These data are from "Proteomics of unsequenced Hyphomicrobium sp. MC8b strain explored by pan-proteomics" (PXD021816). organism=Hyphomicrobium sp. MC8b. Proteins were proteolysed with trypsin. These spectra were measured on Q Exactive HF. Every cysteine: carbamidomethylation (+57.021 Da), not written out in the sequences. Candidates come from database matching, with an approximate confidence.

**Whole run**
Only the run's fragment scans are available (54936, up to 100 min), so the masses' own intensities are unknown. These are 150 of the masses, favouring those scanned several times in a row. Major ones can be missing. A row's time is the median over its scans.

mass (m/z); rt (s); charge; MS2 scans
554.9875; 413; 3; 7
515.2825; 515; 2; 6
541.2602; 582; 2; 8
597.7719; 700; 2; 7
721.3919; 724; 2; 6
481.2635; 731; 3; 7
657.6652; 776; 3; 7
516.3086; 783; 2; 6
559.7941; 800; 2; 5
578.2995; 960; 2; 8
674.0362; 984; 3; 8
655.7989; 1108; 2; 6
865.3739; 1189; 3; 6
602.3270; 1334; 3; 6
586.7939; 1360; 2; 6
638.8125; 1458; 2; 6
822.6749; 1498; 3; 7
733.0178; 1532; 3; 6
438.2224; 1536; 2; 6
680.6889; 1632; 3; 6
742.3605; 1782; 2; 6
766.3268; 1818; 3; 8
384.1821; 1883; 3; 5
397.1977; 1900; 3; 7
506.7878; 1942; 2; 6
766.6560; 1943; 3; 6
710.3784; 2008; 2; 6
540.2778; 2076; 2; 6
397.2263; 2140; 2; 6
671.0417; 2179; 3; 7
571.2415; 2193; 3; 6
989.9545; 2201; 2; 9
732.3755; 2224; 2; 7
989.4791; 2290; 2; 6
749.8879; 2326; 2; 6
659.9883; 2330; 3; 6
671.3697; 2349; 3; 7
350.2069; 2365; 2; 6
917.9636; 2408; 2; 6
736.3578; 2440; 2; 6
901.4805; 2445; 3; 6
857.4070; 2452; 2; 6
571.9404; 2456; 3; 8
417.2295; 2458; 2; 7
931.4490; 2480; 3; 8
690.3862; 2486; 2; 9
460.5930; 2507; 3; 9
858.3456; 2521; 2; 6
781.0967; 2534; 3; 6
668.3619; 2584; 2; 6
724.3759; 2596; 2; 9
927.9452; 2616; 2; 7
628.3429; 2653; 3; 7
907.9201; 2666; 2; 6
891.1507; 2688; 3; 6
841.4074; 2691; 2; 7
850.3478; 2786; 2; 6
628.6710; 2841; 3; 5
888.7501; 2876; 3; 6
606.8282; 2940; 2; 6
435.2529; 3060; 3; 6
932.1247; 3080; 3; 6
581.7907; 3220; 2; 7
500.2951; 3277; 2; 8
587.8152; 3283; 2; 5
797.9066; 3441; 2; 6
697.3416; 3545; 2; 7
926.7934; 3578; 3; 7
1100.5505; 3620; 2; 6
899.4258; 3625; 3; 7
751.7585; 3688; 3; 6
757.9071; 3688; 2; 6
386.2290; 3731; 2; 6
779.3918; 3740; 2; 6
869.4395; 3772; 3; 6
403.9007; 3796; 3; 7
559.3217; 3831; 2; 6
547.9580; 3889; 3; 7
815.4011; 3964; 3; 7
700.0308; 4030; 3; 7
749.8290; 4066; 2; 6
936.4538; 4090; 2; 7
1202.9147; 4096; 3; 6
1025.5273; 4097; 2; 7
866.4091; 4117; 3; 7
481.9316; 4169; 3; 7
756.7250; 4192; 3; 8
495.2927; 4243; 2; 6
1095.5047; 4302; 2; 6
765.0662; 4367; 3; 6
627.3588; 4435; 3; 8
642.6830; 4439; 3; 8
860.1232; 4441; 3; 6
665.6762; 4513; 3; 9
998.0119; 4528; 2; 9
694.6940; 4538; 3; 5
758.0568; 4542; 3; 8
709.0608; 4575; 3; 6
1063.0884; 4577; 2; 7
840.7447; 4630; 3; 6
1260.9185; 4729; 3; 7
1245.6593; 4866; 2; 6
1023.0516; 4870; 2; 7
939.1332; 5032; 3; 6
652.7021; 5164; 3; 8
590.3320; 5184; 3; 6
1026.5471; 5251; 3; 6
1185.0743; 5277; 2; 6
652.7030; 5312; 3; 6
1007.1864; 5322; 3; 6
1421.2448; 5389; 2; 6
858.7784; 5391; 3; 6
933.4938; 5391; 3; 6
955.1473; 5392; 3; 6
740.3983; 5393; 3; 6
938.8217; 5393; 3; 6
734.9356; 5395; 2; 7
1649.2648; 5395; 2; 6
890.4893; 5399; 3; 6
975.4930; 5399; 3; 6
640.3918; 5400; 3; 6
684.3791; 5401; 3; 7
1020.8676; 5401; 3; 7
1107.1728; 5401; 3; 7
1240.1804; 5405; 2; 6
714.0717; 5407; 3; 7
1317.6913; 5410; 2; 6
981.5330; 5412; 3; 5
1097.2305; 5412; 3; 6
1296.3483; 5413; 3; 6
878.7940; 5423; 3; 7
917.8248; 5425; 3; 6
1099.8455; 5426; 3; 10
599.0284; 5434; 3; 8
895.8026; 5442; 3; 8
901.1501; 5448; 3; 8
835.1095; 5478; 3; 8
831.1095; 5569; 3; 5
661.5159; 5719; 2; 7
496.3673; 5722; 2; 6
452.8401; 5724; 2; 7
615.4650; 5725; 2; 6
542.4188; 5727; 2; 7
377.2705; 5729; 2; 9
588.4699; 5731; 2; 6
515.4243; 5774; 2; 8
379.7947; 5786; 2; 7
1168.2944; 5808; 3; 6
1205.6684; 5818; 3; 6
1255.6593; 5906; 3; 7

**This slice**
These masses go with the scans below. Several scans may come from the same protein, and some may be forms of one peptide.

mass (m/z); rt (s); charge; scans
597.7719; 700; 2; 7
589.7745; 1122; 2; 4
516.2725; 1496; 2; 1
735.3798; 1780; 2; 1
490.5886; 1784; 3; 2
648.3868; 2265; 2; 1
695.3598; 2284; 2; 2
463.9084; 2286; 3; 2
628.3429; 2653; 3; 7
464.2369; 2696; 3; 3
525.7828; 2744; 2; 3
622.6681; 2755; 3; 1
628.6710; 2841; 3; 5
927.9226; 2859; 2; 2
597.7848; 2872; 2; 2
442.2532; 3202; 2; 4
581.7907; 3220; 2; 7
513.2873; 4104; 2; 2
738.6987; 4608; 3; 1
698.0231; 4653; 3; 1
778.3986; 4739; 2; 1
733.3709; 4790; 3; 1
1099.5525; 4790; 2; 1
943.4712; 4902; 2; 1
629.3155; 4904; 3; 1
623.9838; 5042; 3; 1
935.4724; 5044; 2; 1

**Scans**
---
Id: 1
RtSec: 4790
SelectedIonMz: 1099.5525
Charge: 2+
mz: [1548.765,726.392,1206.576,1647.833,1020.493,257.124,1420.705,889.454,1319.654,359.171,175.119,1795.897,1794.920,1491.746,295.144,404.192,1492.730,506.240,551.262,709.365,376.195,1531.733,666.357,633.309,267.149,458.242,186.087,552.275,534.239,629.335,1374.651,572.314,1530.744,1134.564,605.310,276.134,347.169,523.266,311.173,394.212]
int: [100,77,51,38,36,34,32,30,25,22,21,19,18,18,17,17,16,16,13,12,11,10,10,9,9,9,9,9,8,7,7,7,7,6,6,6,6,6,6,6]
Call: AGQFFVGATLWMYPGPKGDR
Est. probability: 0.90
Protein: Methanol dehydrogenase (Cytochrome) large subunit apoprotein (SAMN04488557_2193, A0A1I7NHC5, Hyphomicrobium facile)
Peak assignments: y1 175.119 | internal-GQ 186.087 | b3 257.124 | internal-FF-CO 267.149 | internal-QF 276.134 | internal-FF 295.144 | y3 347.169 | a4 376.195 | internal-FFV 394.212 | b4 404.192 | y4-NH3 458.242 | a5 523.266 | b5-NH3 534.239 | b5 551.262 | internal-PGPKGD 552.275 | y5 572.314 | y6 629.335 | b6-NH3 633.309 | y7-NH3 709.365 | y7 726.392 | y8 889.454 | y9 1020.493 | y10 1206.576 | y11 1319.654 | y12 1420.705 | y13 1491.746 | y14-H2O 1530.744 | y14-NH3 1531.733 | y14 1548.765 | y15 1647.833 | y16 1794.920

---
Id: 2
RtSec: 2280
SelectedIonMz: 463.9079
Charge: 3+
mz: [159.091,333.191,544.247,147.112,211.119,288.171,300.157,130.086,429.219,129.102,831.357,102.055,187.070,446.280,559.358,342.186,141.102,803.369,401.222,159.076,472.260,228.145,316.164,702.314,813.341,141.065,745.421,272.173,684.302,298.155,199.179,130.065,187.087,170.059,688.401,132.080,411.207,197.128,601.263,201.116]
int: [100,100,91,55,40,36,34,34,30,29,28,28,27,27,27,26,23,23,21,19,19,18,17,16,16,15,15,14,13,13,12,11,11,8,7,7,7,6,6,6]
Call: ARNSDTGELLWK
Est. probability: 0.99
Protein: Methanol dehydrogenase (Cytochrome) large subunit apoprotein (SAMN04488557_2193, A0A1I7NHC5, Hyphomicrobium facile)
Peak assignments: imm. E 102.055 | y1-H2O 129.102 | y1-NH3 130.086 | internal-TG-H2O 141.065 | y1 147.112 | internal-TG 159.076 | imm. W 159.091 | internal-GE 187.070 | b2-NH3 211.119 | b2 228.145 | internal-GEL 300.157 | y2-NH3 316.164 | y2 333.191 | b3 342.186 | a4 401.222 | b4-H2O 411.207 | b4 429.219 | b5 544.247 | y4 559.358 | b7-H2O 684.302 | y5 688.401 | b7 702.314 | y6 745.421 | b8-H2O 813.341 | b8 831.357

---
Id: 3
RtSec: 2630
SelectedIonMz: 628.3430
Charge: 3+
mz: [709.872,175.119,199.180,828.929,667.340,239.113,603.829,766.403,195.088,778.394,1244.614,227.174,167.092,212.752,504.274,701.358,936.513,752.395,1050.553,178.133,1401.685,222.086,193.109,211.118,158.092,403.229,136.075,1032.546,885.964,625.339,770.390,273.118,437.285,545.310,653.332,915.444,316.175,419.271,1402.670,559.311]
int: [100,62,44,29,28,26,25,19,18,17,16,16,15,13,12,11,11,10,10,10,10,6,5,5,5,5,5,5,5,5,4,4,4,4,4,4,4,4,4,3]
Call: LLTHPDRNGIVYTLDR
Est. probability: 0.99
Protein: Methanol dehydrogenase (Cytochrome) large subunit apoprotein (SAMN04488557_2193, A0A1I7NHC5, Hyphomicrobium facile)
Peak assignments: imm. Y 136.075 | y1-NH3 158.092 | y1 175.119 | a2 199.180 | internal-TH-CO 211.118 | b2 227.174 | internal-TH 239.113 | y2-NH3 273.118 | y3 403.229 | y4 504.274 | b10^2 559.311 | y10^2 603.829 | internal-PDRNGI 653.332 | y5 667.340 | y12-NH3^2 701.358 | y12^2 709.872 | y6 766.403 | y13^2 778.394 | y14^2 828.929 | y8 936.513 | y9-H2O 1032.546 | y9 1050.553

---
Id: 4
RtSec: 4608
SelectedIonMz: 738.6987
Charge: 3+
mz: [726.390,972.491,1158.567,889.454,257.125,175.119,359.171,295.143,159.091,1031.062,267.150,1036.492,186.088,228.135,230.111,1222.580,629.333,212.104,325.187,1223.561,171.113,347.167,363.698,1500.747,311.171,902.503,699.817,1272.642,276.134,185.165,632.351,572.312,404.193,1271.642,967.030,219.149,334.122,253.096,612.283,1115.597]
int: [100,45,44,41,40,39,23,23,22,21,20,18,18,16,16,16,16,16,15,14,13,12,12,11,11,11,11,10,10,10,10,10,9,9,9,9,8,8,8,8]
Compared with scan 1, this peptide measures about 15.98 Da heavier. The peaks in common include scan 1's b3, b4, y1, y3, y5, y6, y7 and y8. Moved by the same mass: scan 1's y9 to 1036.492.
Call: AGQFFVGATLWM(+15.99)YPGPKGDR
Est. probability: 0.99
Protein: Methanol dehydrogenase (Cytochrome) large subunit apoprotein (SAMN04488557_2193, A0A1I7NHC5, Hyphomicrobium facile)
Peak assignments: imm. W 159.091 | y1 175.119 | internal-GQ 186.088 | internal-GAT-H2O 212.104 | internal-VGA 228.135 | internal-GAT 230.111 | b3 257.125 | internal-FF-CO 267.150 | internal-QF 276.134 | internal-FF 295.143 | internal-WM(+15.99) 334.122 | y3 347.167 | y7^2 363.698 | b4 404.193 | y5 572.312 | y6 629.333 | y7 726.390 | y8 889.454 | y9-CH4SO 972.491 | y9 1036.492 | y10-CH4SO 1158.567

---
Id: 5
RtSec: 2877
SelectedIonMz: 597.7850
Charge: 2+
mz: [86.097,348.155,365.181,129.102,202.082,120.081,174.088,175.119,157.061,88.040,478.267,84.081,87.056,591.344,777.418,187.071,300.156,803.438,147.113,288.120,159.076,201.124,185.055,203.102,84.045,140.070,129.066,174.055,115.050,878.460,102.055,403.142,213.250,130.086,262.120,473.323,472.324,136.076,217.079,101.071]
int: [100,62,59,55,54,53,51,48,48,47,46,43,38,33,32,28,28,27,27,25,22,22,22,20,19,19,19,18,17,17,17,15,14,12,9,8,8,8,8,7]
Call: NSDTGELLW(+31.99)K
Est. probability: 0.90
Protein: Methanol dehydrogenase (Cytochrome) large subunit apoprotein (SAMN04488557_2193, A0A1I7NHC5, Hyphomicrobium facile)
Peak assignments: imm. E-H2O 84.045 | imm. K-NH3 84.081 | imm. L/I 86.097 | a1 87.056 | imm. D 88.040 | imm. E 102.055 | y1-H2O 129.102 | y1-NH3 130.086 | y1 147.113 | internal-TG 159.076 | a2 174.088 | b2-NH3 185.055 | internal-GE 187.071 | b2 202.082 | internal-TGE 288.120 | internal-GEL 300.156 | y2-NH3 348.155 | y2 365.181 | y3 478.267 | y4 591.344 | y6 777.418 | y7 878.460

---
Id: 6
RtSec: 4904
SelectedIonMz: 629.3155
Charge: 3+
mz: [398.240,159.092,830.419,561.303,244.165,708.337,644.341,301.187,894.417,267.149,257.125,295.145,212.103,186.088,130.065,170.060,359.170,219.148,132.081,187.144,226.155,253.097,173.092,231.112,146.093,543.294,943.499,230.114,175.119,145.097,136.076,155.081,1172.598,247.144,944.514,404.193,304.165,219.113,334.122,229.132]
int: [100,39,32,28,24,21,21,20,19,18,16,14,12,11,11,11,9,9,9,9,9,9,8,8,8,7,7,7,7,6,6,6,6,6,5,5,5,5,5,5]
Compared with scan 4, the neutral mass is about 328.15 Da lighter. Shared peaks include that scan's b3 and b4. Moved by the same mass: that scan's y5 to 244.165 (y2 here), y6 to 301.187 (y3 here), y7 to 398.240 (y4 here), y8 to 561.303 (y5 here), y9 to 708.337 (y6 here).
Call: AGQFFVGATLWM(+15.99)YPGPK
Est. probability: 0.99
Protein: Methanol dehydrogenase (Cytochrome) large subunit apoprotein (SAMN04488557_2193, A0A1I7NHC5, Hyphomicrobium facile)
Peak assignments: imm. Y 136.076 | internal-AT-CO 145.097 | internal-PG 155.081 | imm. W 159.092 | internal-AT 173.092 | internal-GQ 186.088 | internal-GAT-H2O 212.103 | internal-FV-CO 219.148 | y2-H2O 226.155 | a3 229.132 | internal-GAT 230.114 | y2 244.165 | internal-FV 247.144 | b3 257.125 | internal-FF-CO 267.149 | internal-FF 295.145 | y3 301.187 | internal-FVG 304.165 | internal-WM(+15.99) 334.122 | y4 398.240 | b4 404.193 | y5 561.303 | y6-CH4SO 644.341 | y6 708.337 | y7-CH4SO 830.419 | y7 894.417 | y8-CH4SO 943.499

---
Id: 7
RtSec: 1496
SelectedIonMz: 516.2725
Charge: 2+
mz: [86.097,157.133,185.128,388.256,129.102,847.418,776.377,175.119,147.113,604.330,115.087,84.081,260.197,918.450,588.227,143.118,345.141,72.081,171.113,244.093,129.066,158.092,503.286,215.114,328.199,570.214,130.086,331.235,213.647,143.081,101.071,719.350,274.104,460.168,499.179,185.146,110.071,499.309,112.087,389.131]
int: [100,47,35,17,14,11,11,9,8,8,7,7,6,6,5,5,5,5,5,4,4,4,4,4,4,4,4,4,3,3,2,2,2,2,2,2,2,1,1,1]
Call: LAAGDTDGALK
Est. probability: 0.99
Peak assignments: imm. K-NH3 84.081 | imm. L/I 86.097 | internal-AG-CO 101.071 | internal-AA-CO 115.087 | internal-AG 129.066 | y1-H2O 129.102 | y1-NH3 130.086 | internal-AA 143.081 | y1 147.113 | a2 157.133 | b2 185.128 | internal-AGD 244.093 | y2 260.197 | internal-GDT 274.104 | y3 331.235 | internal-AGDT 345.141 | y4 388.256 | internal-GDTD 389.131 | y5 503.286 | y6 604.330 | y7 719.350 | y8 776.377 | y9 847.418 | y10 918.450

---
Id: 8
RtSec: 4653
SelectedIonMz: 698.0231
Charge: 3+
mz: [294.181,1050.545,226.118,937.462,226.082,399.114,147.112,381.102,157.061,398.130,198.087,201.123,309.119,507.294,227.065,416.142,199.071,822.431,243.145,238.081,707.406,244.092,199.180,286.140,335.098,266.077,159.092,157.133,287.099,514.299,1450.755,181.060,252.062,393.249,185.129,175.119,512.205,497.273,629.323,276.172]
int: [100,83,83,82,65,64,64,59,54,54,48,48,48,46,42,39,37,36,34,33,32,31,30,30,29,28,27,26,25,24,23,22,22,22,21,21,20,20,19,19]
Call: ENGDLISANKLDDTVNVFK
Est. probability: 0.99
Protein: Methanol dehydrogenase (Cytochrome) large subunit apoprotein (SAMN04488557_2193, A0A1I7NHC5, Hyphomicrobium facile)
Peak assignments: y1 147.112 | internal-IS 201.123 | b2-H2O 226.082 | b2-NH3 227.065 | internal-NK 243.145 | b2 244.092 | y2-H2O 276.172 | internal-GDL 286.140 | internal-NGD 287.099 | y2 294.181 | y3 393.249 | b4-H2O 398.130 | b4-NH3 399.114 | b4 416.142 | y4 507.294 | y6 707.406 | y7 822.431 | y8 937.462 | y9 1050.545 | y13 1450.755

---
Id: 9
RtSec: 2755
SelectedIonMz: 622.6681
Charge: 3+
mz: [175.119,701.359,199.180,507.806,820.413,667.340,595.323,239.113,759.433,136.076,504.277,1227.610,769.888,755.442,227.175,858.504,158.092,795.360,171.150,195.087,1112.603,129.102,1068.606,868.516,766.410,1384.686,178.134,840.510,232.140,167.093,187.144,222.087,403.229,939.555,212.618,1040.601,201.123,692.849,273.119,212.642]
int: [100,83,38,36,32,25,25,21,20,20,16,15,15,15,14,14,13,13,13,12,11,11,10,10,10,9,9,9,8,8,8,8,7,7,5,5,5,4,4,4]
Against scan 3, this peptide measures about 17.02 Da lighter. Shared peaks include scan 3's b2, y1, y3, y4, y5 and y6. Shifted by that mass, divided by the ion's charge: that scan's y10^2 to 595.323, y12^2 to 701.359, y13^2 to 769.888, y14^2 to 820.413.
Call: LLTHPDRN(-17.03)GIVYTLDR
Est. probability: 0.70
Alternative assignments: none of these (0.30)
Protein: Methanol dehydrogenase (Cytochrome) large subunit apoprotein (SAMN04488557_2193, A0A1I7NHC5, Hyphomicrobium facile), if the peptide is right
Peak assignments: imm. Y 136.076 | y1-NH3 158.092 | y1 175.119 | a2 199.180 | b2 227.175 | internal-TH 239.113 | y2-NH3 273.119 | y3 403.229 | y4 504.277 | y10^2 595.323 | y5 667.340 | y12-NH3^2 692.849 | y12^2 701.359 | y6 766.410 | y13^2 769.888 | y14^2 820.413 | y12-NH3 1384.686

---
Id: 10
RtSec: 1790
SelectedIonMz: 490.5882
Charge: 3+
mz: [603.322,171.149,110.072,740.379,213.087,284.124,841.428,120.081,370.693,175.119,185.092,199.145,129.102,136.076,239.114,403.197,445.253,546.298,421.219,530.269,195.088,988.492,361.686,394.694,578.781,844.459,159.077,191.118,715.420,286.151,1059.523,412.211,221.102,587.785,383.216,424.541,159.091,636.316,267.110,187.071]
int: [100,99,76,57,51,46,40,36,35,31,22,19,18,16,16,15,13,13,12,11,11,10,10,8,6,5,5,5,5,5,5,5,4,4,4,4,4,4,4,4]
Call: VVPDAFTHGTAAQR
Est. probability: 0.99
Protein: Metalloprotease (HYPDE_30113, N0B618, Hyphomicrobium denitrificans)
Peak assignments: imm. H 110.072 | imm. F 120.081 | internal-GT 159.077 | a2 171.149 | y1 175.119 | internal-PD-CO 185.092 | internal-DA 187.071 | internal-HG 195.088 | b2 199.145 | internal-PD 213.087 | internal-TH-H2O 221.102 | internal-TH 239.114 | internal-PDA 284.124 | y2-NH3 286.151 | y7-H2O^2 361.686 | y7^2 370.693 | y8-H2O^2 412.211 | y8^2 421.219 | y12^3 424.541 | y4 445.253 | y10^2 530.269 | y5 546.298 | y11-H2O^2 578.781 | y11^2 587.785 | y6 603.322 | y12^2 636.316 | y7 740.379 | y8 841.428 | y9 988.492 | y10 1059.523

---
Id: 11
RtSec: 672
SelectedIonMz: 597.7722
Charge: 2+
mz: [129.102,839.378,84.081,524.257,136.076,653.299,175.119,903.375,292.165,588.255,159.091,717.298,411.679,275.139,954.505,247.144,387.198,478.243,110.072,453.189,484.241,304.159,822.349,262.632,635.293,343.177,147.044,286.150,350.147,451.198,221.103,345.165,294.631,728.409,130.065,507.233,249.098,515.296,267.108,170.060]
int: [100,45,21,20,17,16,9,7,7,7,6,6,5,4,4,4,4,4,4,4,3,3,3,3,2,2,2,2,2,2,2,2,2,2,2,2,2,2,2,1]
Call: YKWEHM(+15.99)ER
Est. probability: 0.98
Protein: Methanol dehydrogenase (Cytochrome) large subunit apoprotein (SAMN04488557_2193, A0A1I7NHC5, Hyphomicrobium facile)
Peak assignments: imm. K-NH3 84.081 | imm. H 110.072 | imm. Y 136.076 | imm. W 159.091 | y1 175.119 | y4-CH4SO^2 262.632 | b2-NH3 275.139 | y2-H2O 286.150 | b2 292.165 | y4^2 294.631 | y2 304.159 | y5-H2O^2 350.147 | y3-CH4SO 387.198 | y3 451.198 | internal-WEH 453.189 | b3 478.243 | y7-H2O^2 507.233 | y4-CH4SO 524.257 | y4 588.255 | y5-CH4SO 653.299 | y5 717.298 | y6-CH4SO 839.378 | y6 903.375

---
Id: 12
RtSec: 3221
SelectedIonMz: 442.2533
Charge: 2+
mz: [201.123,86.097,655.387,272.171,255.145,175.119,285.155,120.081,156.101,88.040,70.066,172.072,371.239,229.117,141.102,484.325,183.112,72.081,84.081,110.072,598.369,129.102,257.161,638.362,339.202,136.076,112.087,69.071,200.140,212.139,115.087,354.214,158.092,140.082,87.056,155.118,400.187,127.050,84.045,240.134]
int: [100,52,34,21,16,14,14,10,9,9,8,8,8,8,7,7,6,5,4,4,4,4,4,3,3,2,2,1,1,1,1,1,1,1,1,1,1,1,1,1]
Call: DIGNLVPR
Est. probability: 0.99
Protein: Cyclic-di-GMP phosphodiesterase, flagellum assembly factor TipF (SAMN04488557_0833, A0A1I7MZA1, Hyphomicrobium facile)
Peak assignments: imm. P 70.066 | imm. V 72.081 | imm. L/I 86.097 | imm. N 87.056 | a1 88.040 | imm. R-NH3 112.087 | y1-NH3 158.092 | internal-GN 172.072 | y1 175.119 | a2 201.123 | b2 229.117 | y2-NH3 255.145 | y2 272.171 | internal-IGN 285.155 | y3-NH3 354.214 | y3 371.239 | b4 400.187 | y4 484.325 | y5 598.369 | y6-NH3 638.362 | y6 655.387

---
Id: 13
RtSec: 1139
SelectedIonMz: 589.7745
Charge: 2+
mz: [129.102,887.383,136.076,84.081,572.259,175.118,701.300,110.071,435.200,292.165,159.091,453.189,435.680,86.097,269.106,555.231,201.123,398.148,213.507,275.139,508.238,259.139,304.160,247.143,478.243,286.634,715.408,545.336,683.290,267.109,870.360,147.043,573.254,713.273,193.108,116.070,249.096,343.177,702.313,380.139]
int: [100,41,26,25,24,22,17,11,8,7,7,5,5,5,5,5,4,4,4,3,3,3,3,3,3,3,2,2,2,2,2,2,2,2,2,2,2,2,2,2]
Relative to scan 11, the neutral mass is about 16.00 Da lighter. The peaks in common include that scan's b2, b3, y1 and y2. Moved by the same mass, divided by the ion's charge: that scan's y3 to 435.200, y4 to 572.259, y4^2 to 286.634, y5 to 701.300, y6 to 887.383.
Call: YKWEHMER
Est. probability: 0.99
Protein: Methanol dehydrogenase (Cytochrome) large subunit apoprotein (SAMN04488557_2193, A0A1I7NHC5, Hyphomicrobium facile)
Peak assignments: imm. K-NH3 84.081 | imm. H 110.071 | imm. Y 136.076 | imm. W 159.091 | y1 175.118 | internal-EH-H2O 249.096 | internal-EH 267.109 | internal-HM 269.106 | b2-NH3 275.139 | y4^2 286.634 | b2 292.165 | y2 304.160 | internal-EHM-H2O 380.139 | internal-EHM 398.148 | y3 435.200 | y6-NH3^2 435.680 | internal-WEH 453.189 | b3 478.243 | y7^2 508.238 | y4-NH3 555.231 | y4 572.259 | y5-H2O 683.290 | y5 701.300 | y6-NH3 870.360 | y6 887.383

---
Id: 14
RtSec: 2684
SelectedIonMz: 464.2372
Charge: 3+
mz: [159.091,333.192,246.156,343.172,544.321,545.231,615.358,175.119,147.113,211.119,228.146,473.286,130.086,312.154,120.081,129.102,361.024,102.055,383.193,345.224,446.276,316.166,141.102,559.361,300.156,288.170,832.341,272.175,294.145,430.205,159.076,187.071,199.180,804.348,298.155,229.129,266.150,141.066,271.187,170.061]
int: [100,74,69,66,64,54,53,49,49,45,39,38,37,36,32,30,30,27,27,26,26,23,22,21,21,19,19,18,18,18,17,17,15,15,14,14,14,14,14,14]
Relative to scan 2, the neutral mass is about 0.99 Da heavier. The peaks in common include that scan's b2, y1, y2 and y4. Shifted by that mass: scan 2's b3 to 343.172, b4 to 430.205, b5 to 545.231, b8 to 832.341.
Call: ARN(+0.98)SDTGELLWK
Est. probability: 0.98
Protein: Methanol dehydrogenase (Cytochrome) large subunit apoprotein (SAMN04488557_2193, A0A1I7NHC5, Hyphomicrobium facile)
Peak assignments: imm. E 102.055 | y1-H2O 129.102 | y1-NH3 130.086 | internal-TG-H2O 141.066 | y1 147.113 | internal-TG 159.076 | imm. W 159.091 | internal-GE 187.071 | b2-NH3 211.119 | b2 228.146 | internal-GEL 300.156 | y2-NH3 316.166 | y2 333.192 | b3 343.172 | b4 430.205 | y3 446.276 | b5 545.231 | y4 559.361 | a8 804.348 | b8 832.341

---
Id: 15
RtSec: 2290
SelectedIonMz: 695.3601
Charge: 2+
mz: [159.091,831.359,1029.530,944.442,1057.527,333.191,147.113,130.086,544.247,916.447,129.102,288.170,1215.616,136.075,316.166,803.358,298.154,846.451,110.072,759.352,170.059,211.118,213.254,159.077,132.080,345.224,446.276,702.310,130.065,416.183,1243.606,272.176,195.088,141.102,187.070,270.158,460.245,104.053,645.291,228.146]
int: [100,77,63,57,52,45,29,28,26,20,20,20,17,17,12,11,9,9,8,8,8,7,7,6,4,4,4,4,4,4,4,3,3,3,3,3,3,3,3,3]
The same neutral mass as scan 2, at another charge and at about the same time. The peaks in common include scan 2's b2, b5, b7, b8, y1 and y2.
Call: ARNSDTGELLWK
Est. probability: 0.99
Protein: Methanol dehydrogenase (Cytochrome) large subunit apoprotein (SAMN04488557_2193, A0A1I7NHC5, Hyphomicrobium facile)
Peak assignments: y1-H2O 129.102 | y1-NH3 130.086 | y1 147.113 | internal-TG 159.077 | imm. W 159.091 | internal-GE 187.070 | b2-NH3 211.118 | b2 228.146 | y2-NH3 316.166 | y2 333.191 | b8^2 416.183 | y3 446.276 | b5 544.247 | b6 645.291 | b7 702.310 | a8 803.358 | b8 831.359 | a9 916.447 | b9 944.442 | a10 1029.530 | b10 1057.527 | a11 1215.616 | b11 1243.606

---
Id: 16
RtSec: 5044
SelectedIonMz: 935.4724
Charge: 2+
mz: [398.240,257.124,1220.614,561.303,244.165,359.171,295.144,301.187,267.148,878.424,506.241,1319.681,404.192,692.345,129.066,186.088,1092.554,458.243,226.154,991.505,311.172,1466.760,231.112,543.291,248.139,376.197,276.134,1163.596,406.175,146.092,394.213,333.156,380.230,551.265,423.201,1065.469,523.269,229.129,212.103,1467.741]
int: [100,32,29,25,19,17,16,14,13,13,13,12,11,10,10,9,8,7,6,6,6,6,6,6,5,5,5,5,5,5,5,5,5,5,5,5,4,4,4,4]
Relative to scan 6, the neutral mass is about 15.99 Da lighter. Shared peaks include that scan's b3, b4, y2, y3, y4 and y5. Shifted by that mass: scan 6's y6 to 692.345, y7 to 878.424.
Call: AGQFFVGATLWMYPGPK
Est. probability: 0.99
Protein: Methanol dehydrogenase (Cytochrome) large subunit apoprotein (SAMN04488557_2193, A0A1I7NHC5, Hyphomicrobium facile)
Peak assignments: b2 129.066 | internal-GQ 186.088 | y2-H2O 226.154 | a3 229.129 | y2 244.165 | internal-QF-CO 248.139 | b3 257.124 | internal-FF-CO 267.148 | internal-QF 276.134 | internal-FF 295.144 | y3 301.187 | internal-GQF 333.156 | a4 376.197 | y4-H2O 380.230 | internal-FFV 394.213 | y4 398.240 | b4 404.192 | internal-QFF 423.201 | a5 523.269 | b5 551.265 | y5 561.303 | y6 692.345 | y7 878.424 | y8 991.505 | y9 1092.554 | y10 1163.596 | y11 1220.614 | y12 1319.681 | y13 1466.760

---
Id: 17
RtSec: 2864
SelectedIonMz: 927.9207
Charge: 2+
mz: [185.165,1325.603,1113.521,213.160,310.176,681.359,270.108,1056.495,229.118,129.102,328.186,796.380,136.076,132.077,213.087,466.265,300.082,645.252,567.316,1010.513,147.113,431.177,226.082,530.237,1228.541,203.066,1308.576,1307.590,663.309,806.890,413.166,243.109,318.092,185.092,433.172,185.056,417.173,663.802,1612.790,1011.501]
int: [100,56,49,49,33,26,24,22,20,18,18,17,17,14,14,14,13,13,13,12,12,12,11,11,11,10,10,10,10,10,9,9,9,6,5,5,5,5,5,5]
Call: VLDSDPDGPYDNTGVYK
Est. probability: 0.99
Protein: Signal peptidase I (HYPDE_34148, N0BDE6, Hyphomicrobium denitrificans)
Peak assignments: y1-H2O 129.102 | imm. Y 136.076 | y1 147.113 | internal-DS-H2O 185.056 | internal-DP-CO 185.092 | a2 185.165 | internal-DS 203.066 | internal-DP 213.087 | b2 213.160 | internal-LD 229.118 | internal-PDG 270.108 | internal-DSD-H2O 300.082 | y2 310.176 | internal-DSD 318.092 | b3 328.186 | internal-LDSD 431.177 | internal-DGPY 433.172 | y4 466.265 | b5 530.237 | y5 567.316 | internal-PDGPYD 645.252 | y12^2 663.309 | y6 681.359 | y7 796.380 | y9 1056.495 | y10 1113.521 | y11 1228.541 | y12-H2O 1307.590 | y12-NH3 1308.576 | y12 1325.603

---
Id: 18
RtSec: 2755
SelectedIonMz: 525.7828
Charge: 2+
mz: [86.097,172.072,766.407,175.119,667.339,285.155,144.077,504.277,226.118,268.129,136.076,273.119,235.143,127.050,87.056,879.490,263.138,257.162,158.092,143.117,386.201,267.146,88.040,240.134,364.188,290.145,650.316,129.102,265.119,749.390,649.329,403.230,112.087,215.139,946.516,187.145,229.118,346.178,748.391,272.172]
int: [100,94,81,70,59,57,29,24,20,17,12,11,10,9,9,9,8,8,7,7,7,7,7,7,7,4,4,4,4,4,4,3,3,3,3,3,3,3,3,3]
Relative to scan 3, this peptide measures about 832.46 Da lighter. The peaks in common include scan 3's y1, y3, y4, y5 and y6.
Call: NGIVYTLDR
Est. probability: 0.99
Protein: Methanol dehydrogenase (Cytochrome) large subunit apoprotein (SAMN04488557_2193, A0A1I7NHC5, Hyphomicrobium facile)
Peak assignments: imm. L/I 86.097 | a1 87.056 | imm. D 88.040 | imm. R-NH3 112.087 | imm. Y 136.076 | a2 144.077 | y1-NH3 158.092 | b2 172.072 | y1 175.119 | internal-TL-CO 187.145 | internal-TL 215.139 | internal-LD 229.118 | internal-VY-CO 235.143 | a3 257.162 | internal-VY 263.138 | internal-YT 265.119 | b3-H2O 267.146 | b3-NH3 268.129 | y2-NH3 273.119 | b3 285.155 | y2 290.145 | internal-VYT-H2O 346.178 | internal-VYT 364.188 | y3-NH3 386.201 | y3 403.230 | y4 504.277 | y5-H2O 649.329 | y5-NH3 650.316 | y5 667.339 | y6-H2O 748.391 | y6 766.407 | y7 879.490

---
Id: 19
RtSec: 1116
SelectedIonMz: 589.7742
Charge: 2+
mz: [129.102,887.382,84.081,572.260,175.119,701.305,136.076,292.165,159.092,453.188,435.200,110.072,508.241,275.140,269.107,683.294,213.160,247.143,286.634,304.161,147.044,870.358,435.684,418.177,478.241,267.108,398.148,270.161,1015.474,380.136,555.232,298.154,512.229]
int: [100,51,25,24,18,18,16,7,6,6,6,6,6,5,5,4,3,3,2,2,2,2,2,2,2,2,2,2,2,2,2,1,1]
The same precursor as scan 13 and at about the same time. The peaks in common include scan 13's y1, y2, y3, y4, y4^2, y5, y6 and y7^2.
Call: YKWEHMER
Est. probability: 0.99
Protein: Methanol dehydrogenase (Cytochrome) large subunit apoprotein (SAMN04488557_2193, A0A1I7NHC5, Hyphomicrobium facile)
Peak assignments: imm. K-NH3 84.081 | imm. H 110.072 | imm. Y 136.076 | imm. W 159.092 | y1 175.119 | internal-EH 267.108 | internal-HM 269.107 | b2-NH3 275.140 | y4^2 286.634 | b2 292.165 | y2 304.161 | internal-EHM-H2O 380.136 | internal-EHM 398.148 | y3-NH3 418.177 | y3 435.200 | y6-NH3^2 435.684 | internal-WEH 453.188 | b3 478.241 | y7^2 508.241 | y4-NH3 555.232 | y4 572.260 | y5-H2O 683.294 | y5 701.305 | y6-NH3 870.358 | y6 887.382 | y7 1015.474

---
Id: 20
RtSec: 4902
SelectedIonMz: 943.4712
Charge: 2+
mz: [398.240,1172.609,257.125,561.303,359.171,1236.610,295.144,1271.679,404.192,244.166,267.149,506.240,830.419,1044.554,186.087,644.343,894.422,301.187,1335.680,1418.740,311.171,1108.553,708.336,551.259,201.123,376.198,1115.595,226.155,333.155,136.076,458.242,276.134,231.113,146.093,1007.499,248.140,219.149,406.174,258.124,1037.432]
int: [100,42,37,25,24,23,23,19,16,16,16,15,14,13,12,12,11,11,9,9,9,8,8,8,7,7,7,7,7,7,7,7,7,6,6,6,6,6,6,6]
The same neutral mass as scan 6, in a different charge state and at about the same time. The peaks in common include scan 6's b3, b4, y2, y3, y4, y5, y6 and y7.
Call: AGQFFVGATLWM(+15.99)YPGPK
Est. probability: 0.99
Protein: Methanol dehydrogenase (Cytochrome) large subunit apoprotein (SAMN04488557_2193, A0A1I7NHC5, Hyphomicrobium facile)
Peak assignments: imm. Y 136.076 | internal-GQ 186.087 | y2-H2O 226.155 | y2 244.166 | internal-QF-CO 248.140 | b3 257.125 | internal-FF-CO 267.149 | internal-QF 276.134 | internal-FF 295.144 | y3 301.187 | internal-GQF 333.155 | a4 376.198 | y4 398.240 | b4 404.192 | b5 551.259 | y5 561.303 | y6-CH4SO 644.343 | y6 708.336 | y7-CH4SO 830.419 | y7 894.422 | y8 1007.499 | y9-CH4SO 1044.554 | y9 1108.553 | y10-CH4SO 1115.595 | y11-CH4SO 1172.609 | y11 1236.610 | y12-CH4SO 1271.679 | y12 1335.680 | y13-CH4SO 1418.740

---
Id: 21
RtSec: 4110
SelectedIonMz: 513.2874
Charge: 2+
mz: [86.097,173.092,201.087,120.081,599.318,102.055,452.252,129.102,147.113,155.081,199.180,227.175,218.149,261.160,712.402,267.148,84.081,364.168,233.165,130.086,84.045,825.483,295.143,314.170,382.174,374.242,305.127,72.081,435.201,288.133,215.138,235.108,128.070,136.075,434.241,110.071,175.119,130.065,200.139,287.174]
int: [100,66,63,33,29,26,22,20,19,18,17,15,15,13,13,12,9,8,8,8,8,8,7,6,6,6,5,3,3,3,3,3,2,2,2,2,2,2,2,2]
Call: AEIIFFSAK
Est. probability: 0.99
Protein: a variant or close relative of Signal peptidase I (HYPDE_34148, N0BDE6, Hyphomicrobium denitrificans)
Peak assignments: imm. E-H2O 84.045 | imm. K-NH3 84.081 | imm. L/I 86.097 | imm. E 102.055 | imm. F 120.081 | y1-H2O 129.102 | y1-NH3 130.086 | y1 147.113 | a2 173.092 | internal-II-CO 199.180 | y2-H2O 200.139 | b2 201.087 | y2 218.149 | internal-II 227.175 | internal-IF-CO 233.165 | internal-FS 235.108 | internal-IF 261.160 | internal-FF-CO 267.148 | y3-H2O 287.174 | internal-FF 295.143 | b3 314.170 | internal-FFS-H2O 364.168 | internal-IIF 374.242 | internal-FFS 382.174 | y4-H2O 434.241 | y4 452.252 | y5 599.318 | y6 712.402 | y7 825.483

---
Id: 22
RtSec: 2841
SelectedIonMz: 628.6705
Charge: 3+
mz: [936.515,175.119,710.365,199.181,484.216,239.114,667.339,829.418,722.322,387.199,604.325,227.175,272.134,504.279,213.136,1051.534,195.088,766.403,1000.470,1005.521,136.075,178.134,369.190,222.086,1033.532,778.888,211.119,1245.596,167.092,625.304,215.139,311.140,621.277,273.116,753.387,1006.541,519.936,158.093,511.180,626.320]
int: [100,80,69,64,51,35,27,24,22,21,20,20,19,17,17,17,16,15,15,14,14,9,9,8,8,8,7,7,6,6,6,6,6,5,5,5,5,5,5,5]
Against scan 3, this peptide measures about 0.98 Da heavier. The peaks in common include scan 3's b2, y1, y4, y5, y6 and y8. Shifted by that mass, divided by the ion's charge: scan 3's y9 to 1051.534, y10^2 to 604.325, y12^2 to 710.365, y13^2 to 778.888, y14^2 to 829.418.
Call: LLTHPDRN(+0.98)GIVYTLDR
Est. probability: 0.98
Protein: Methanol dehydrogenase (Cytochrome) large subunit apoprotein (SAMN04488557_2193, A0A1I7NHC5, Hyphomicrobium facile)
Peak assignments: imm. Y 136.075 | y1-NH3 158.093 | y1 175.119 | a2 199.181 | internal-TH-CO 211.119 | internal-LT 215.139 | b2 227.175 | internal-TH 239.114 | y2-H2O 272.134 | y2-NH3 273.116 | internal-PDR 369.190 | internal-PDRN(+0.98) 484.216 | y4 504.279 | y10^2 604.325 | y5 667.339 | y12^2 710.365 | y6 766.403 | y13^2 778.888 | y14^2 829.418 | y8 936.515 | b9 1005.521 | y9-H2O 1033.532 | y9 1051.534

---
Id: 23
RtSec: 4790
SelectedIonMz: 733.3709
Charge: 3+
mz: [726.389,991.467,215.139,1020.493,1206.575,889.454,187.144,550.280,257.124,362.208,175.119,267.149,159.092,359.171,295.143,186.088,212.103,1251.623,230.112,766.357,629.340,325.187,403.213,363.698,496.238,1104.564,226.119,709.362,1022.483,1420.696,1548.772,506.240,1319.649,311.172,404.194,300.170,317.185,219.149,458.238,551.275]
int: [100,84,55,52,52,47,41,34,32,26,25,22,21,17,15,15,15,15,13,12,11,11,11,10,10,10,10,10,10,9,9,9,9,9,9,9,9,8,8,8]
Same neutral mass as scan 1, at another charge and at about the same time. Recurring here: scan 1's y6, y7, y8, y9, y10, y11, y12 and y14.
Call: AGQFFVGATLWMYPGPKGDR
Est. probability: 0.90
Protein: Methanol dehydrogenase (Cytochrome) large subunit apoprotein (SAMN04488557_2193, A0A1I7NHC5, Hyphomicrobium facile)
Peak assignments: imm. W 159.092 | y1 175.119 | internal-GQ 186.088 | internal-GAT-H2O 212.103 | internal-GAT 230.112 | b3 257.124 | internal-FF-CO 267.149 | internal-FF 295.143 | internal-LW 300.170 | y7^2 363.698 | b4 404.194 | y4-NH3 458.238 | y6 629.340 | y7-NH3 709.362 | y7 726.389 | y8 889.454 | y9 1020.493 | y10 1206.575 | y11 1319.649 | y12 1420.696 | y14 1548.772
Apparently also in the isolation window: TLFLPQTDFPMR/2 at m/z 733.38, with b2 215.139 | b3 362.208 | y3 403.213 | y4 550.280 | y6 766.357 | y8 991.467 | y10 1251.623

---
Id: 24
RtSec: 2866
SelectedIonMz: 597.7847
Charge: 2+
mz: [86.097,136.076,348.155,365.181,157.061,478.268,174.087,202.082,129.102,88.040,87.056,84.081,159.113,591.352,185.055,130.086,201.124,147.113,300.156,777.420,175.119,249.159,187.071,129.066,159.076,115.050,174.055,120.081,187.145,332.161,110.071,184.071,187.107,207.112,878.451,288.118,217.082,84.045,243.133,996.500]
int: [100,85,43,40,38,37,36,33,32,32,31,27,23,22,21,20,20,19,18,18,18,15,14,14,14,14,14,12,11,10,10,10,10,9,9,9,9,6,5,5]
Same precursor as scan 5 and at about the same time. Shared peaks include that scan's b2, y1, y2, y3, y4, y6 and y7.
Call: NSDTGELLW(+31.99)K
Est. probability: 0.90
Protein: Methanol dehydrogenase (Cytochrome) large subunit apoprotein (SAMN04488557_2193, A0A1I7NHC5, Hyphomicrobium facile)
Peak assignments: imm. E-H2O 84.045 | imm. K-NH3 84.081 | imm. L/I 86.097 | a1 87.056 | imm. D 88.040 | y1-H2O 129.102 | y1-NH3 130.086 | y1 147.113 | internal-TG 159.076 | a2 174.087 | b2-H2O 184.071 | b2-NH3 185.055 | internal-GE 187.071 | b2 202.082 | internal-DT 217.082 | internal-EL 243.133 | internal-TGE 288.118 | internal-GEL 300.156 | internal-LW(+31.99) 332.161 | y2-NH3 348.155 | y2 365.181 | y3 478.268 | y4 591.352 | y6 777.420 | y7 878.451

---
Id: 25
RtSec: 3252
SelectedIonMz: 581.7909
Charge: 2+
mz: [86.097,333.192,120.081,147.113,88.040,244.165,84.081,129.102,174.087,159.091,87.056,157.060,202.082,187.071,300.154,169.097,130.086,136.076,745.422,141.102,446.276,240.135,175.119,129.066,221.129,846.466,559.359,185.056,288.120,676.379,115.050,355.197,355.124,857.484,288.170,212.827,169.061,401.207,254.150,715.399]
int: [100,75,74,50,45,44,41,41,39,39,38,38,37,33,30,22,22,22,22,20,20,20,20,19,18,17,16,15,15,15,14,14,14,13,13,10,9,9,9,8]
Against scan 24, the neutral mass is about 31.99 Da lighter. Shared peaks include that scan's b2 and y1. Shifted by that mass: that scan's y2 to 333.192, y3 to 446.276, y4 to 559.359, y6 to 745.422, y7 to 846.466.
Call: NSDTGELLWK
Est. probability: 0.99
Protein: Methanol dehydrogenase (Cytochrome) large subunit apoprotein (SAMN04488557_2193, A0A1I7NHC5, Hyphomicrobium facile)
Peak assignments: imm. K-NH3 84.081 | imm. L/I 86.097 | a1 87.056 | imm. D 88.040 | y1-H2O 129.102 | y1-NH3 130.086 | y1 147.113 | imm. W 159.091 | internal-GE-H2O 169.061 | a2 174.087 | b2-NH3 185.056 | internal-GE 187.071 | b2 202.082 | internal-TGE 288.120 | internal-GEL 300.154 | y2 333.192 | y3 446.276 | y4 559.359 | y6 745.422 | y7 846.466

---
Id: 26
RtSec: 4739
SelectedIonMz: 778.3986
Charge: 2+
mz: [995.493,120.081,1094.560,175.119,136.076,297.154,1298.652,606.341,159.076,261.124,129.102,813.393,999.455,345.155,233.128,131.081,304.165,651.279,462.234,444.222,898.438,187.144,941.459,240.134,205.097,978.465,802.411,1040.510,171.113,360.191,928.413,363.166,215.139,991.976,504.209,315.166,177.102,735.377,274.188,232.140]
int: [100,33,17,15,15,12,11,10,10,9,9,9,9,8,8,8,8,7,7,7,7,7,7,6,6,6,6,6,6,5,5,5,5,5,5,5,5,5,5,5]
Call: SAVGFVPYENFIGR
Est. probability: 0.99
Protein: a variant or close relative of Signal peptidase I (HYPDE_34148, N0BDE6, Hyphomicrobium denitrificans)
Peak assignments: imm. F 120.081 | a2 131.081 | imm. Y 136.076 | b2 159.076 | internal-AV 171.113 | y1 175.119 | internal-GF-CO 177.102 | internal-GF 205.097 | y2 232.140 | internal-PY-CO 233.128 | b3-H2O 240.134 | internal-PY 261.124 | b4-H2O 297.154 | internal-VGF 304.165 | b4 315.166 | internal-VPY 360.191 | b5-H2O 444.222 | b5 462.234 | internal-PYEN 504.209 | internal-PYENF 651.279 | y6 735.377 | y7 898.438 | y8-NH3 978.465 | y8 995.493 | y9 1094.560 | y11 1298.652

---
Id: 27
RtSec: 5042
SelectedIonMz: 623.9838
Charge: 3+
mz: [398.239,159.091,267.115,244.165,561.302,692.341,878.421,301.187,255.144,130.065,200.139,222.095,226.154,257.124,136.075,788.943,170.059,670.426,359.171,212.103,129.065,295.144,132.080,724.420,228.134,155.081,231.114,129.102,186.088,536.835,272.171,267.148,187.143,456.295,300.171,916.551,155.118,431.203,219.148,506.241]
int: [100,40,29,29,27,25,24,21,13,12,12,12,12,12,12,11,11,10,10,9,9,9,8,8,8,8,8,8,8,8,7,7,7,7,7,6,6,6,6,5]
Same neutral mass as scan 16, at another charge and at about the same time. The peaks in common include scan 16's b2, b3, y2, y3, y4, y5, y6 and y7.
Call: AGQFFVGATLWMYPGPK
Est. probability: 0.99
Protein: Methanol dehydrogenase (Cytochrome) large subunit apoprotein (SAMN04488557_2193, A0A1I7NHC5, Hyphomicrobium facile)
Peak assignments: b2 129.065 | y1-H2O 129.102 | imm. Y 136.075 | internal-PG 155.081 | imm. W 159.091 | internal-GQ 186.088 | y2-H2O 226.154 | internal-VGA 228.134 | y2 244.165 | b3 257.124 | internal-FF-CO 267.148 | internal-FF 295.144 | internal-LW 300.171 | y3 301.187 | y4 398.239 | y7-NH3^2 431.203 | y5 561.302 | y6 692.341 | y7 878.421

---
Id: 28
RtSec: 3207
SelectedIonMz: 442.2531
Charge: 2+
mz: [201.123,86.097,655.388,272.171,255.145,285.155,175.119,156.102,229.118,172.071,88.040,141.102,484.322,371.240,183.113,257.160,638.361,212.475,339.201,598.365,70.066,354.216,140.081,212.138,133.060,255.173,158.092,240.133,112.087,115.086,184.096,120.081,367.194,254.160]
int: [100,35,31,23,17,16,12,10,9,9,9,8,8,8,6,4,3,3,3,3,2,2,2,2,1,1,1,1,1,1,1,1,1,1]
The same precursor as scan 12 and at about the same time. Shared peaks include that scan's b2, y1, y2, y3, y4, y5 and y6.
Call: DIGNLVPR
Est. probability: 0.99
Protein: Cyclic-di-GMP phosphodiesterase, flagellum assembly factor TipF (SAMN04488557_0833, A0A1I7MZA1, Hyphomicrobium facile)
Peak assignments: imm. P 70.066 | imm. L/I 86.097 | a1 88.040 | imm. R-NH3 112.087 | y1-NH3 158.092 | internal-GN 172.071 | y1 175.119 | a2 201.123 | b2 229.118 | y2-H2O 254.160 | y2-NH3 255.145 | y2 272.171 | internal-IGN 285.155 | y3-NH3 354.216 | y3 371.240 | y4 484.322 | y5 598.365 | y6-NH3 638.361 | y6 655.388

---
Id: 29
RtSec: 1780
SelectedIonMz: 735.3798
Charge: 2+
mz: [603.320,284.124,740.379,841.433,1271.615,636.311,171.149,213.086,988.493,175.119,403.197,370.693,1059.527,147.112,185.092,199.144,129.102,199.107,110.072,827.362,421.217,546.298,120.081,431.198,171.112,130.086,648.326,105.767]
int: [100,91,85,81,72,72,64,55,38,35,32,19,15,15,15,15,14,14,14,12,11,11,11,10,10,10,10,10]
Same neutral mass as scan 10, in a different charge state and at about the same time. Shared peaks include that scan's y6, y7, y7^2, y8, y8^2, y9, y10 and y12^2.
Call: VVPDAFTHGTAAQR
Est. probability: 0.99
Protein: Metalloprotease (HYPDE_30113, N0B618, Hyphomicrobium denitrificans)
Peak assignments: imm. H 110.072 | imm. F 120.081 | a2 171.149 | y1 175.119 | internal-PD-CO 185.092 | b2 199.144 | internal-PD 213.086 | internal-PDA 284.124 | y7^2 370.693 | y8^2 421.217 | y5 546.298 | y6 603.320 | y12^2 636.311 | b13^2 648.326 | y7 740.379 | y8 841.433 | y9 988.493 | y10 1059.527 | y12 1271.615

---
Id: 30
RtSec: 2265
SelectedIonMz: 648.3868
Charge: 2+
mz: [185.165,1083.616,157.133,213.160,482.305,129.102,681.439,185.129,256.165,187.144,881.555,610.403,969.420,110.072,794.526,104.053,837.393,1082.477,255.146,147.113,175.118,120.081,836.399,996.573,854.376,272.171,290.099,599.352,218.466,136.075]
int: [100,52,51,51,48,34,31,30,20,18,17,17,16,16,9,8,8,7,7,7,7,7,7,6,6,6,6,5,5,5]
Call: unidentified

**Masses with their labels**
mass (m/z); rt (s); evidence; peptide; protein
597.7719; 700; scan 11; YKWEHM(+15.99)ER; Methanol dehydrogenase (Cytochrome) large subunit apoprotein (A0A1I7NHC5)
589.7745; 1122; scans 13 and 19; YKWEHMER; Methanol dehydrogenase (Cytochrome) large subunit apoprotein (A0A1I7NHC5)
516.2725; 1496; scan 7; LAAGDTDGALK; -
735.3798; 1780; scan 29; VVPDAFTHGTAAQR; Metalloprotease (N0B618)
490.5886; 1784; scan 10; VVPDAFTHGTAAQR; Metalloprotease (N0B618)
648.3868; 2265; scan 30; unknown; -
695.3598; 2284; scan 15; ARNSDTGELLWK; Methanol dehydrogenase (Cytochrome) large subunit apoprotein (A0A1I7NHC5)
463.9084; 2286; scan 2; ARNSDTGELLWK; Methanol dehydrogenase (Cytochrome) large subunit apoprotein (A0A1I7NHC5)
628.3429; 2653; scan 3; LLTHPDRNGIVYTLDR; Methanol dehydrogenase (Cytochrome) large subunit apoprotein (A0A1I7NHC5)
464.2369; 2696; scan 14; ARN(+0.98)SDTGELLWK; Methanol dehydrogenase (Cytochrome) large subunit apoprotein (A0A1I7NHC5)
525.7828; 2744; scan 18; NGIVYTLDR; Methanol dehydrogenase (Cytochrome) large subunit apoprotein (A0A1I7NHC5)
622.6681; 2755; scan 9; LLTHPDRN(-17.03)GIVYTLDR (uncertain); Methanol dehydrogenase (Cytochrome) large subunit apoprotein (A0A1I7NHC5), if the peptide is right
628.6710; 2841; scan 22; LLTHPDRN(+0.98)GIVYTLDR; Methanol dehydrogenase (Cytochrome) large subunit apoprotein (A0A1I7NHC5)
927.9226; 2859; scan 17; VLDSDPDGPYDNTGVYK; Signal peptidase I (N0BDE6)
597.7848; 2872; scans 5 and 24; NSDTGELLW(+31.99)K; Methanol dehydrogenase (Cytochrome) large subunit apoprotein (A0A1I7NHC5)
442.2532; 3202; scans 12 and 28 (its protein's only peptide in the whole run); DIGNLVPR; Cyclic-di-GMP phosphodiesterase, flagellum assembly factor TipF (A0A1I7MZA1) (rests on one peptide)
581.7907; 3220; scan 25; NSDTGELLWK; Methanol dehydrogenase (Cytochrome) large subunit apoprotein (A0A1I7NHC5)
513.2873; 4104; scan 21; AEIIFFSAK; a variant or close relative of Signal peptidase I (N0BDE6)
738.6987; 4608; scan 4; AGQFFVGATLWM(+15.99)YPGPKGDR; Methanol dehydrogenase (Cytochrome) large subunit apoprotein (A0A1I7NHC5)
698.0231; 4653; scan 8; ENGDLISANKLDDTVNVFK; Methanol dehydrogenase (Cytochrome) large subunit apoprotein (A0A1I7NHC5)
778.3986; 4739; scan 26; SAVGFVPYENFIGR; a variant or close relative of Signal peptidase I (N0BDE6)
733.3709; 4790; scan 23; AGQFFVGATLWMYPGPKGDR; Methanol dehydrogenase (Cytochrome) large subunit apoprotein (A0A1I7NHC5)
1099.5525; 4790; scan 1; AGQFFVGATLWMYPGPKGDR; Methanol dehydrogenase (Cytochrome) large subunit apoprotein (A0A1I7NHC5)
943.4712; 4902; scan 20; AGQFFVGATLWM(+15.99)YPGPK; Methanol dehydrogenase (Cytochrome) large subunit apoprotein (A0A1I7NHC5)
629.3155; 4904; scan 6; AGQFFVGATLWM(+15.99)YPGPK; Methanol dehydrogenase (Cytochrome) large subunit apoprotein (A0A1I7NHC5)
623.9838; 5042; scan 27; AGQFFVGATLWMYPGPK; Methanol dehydrogenase (Cytochrome) large subunit apoprotein (A0A1I7NHC5)
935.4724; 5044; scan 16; AGQFFVGATLWMYPGPK; Methanol dehydrogenase (Cytochrome) large subunit apoprotein (A0A1I7NHC5)

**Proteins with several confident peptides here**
- Scans 1, 2, 3, 4, 5, 6, 8, 11, 13, 14, 15, 16, 18, 19, 20, 22, 23, 24, 25 and 27: 8 peptides of Methanol dehydrogenase (Cytochrome) large subunit apoprotein (SAMN04488557_2193, A0A1I7NHC5, Hyphomicrobium facile). These scans cover residues 357-391, 459-478, 497-504 and 530-541 of its 629 residues. Scan 9 may belong here too.
- Scans 17, 21 and 26: 3 peptides of Signal peptidase I (HYPDE_34148, N0BDE6, Hyphomicrobium denitrificans) or of its close relatives.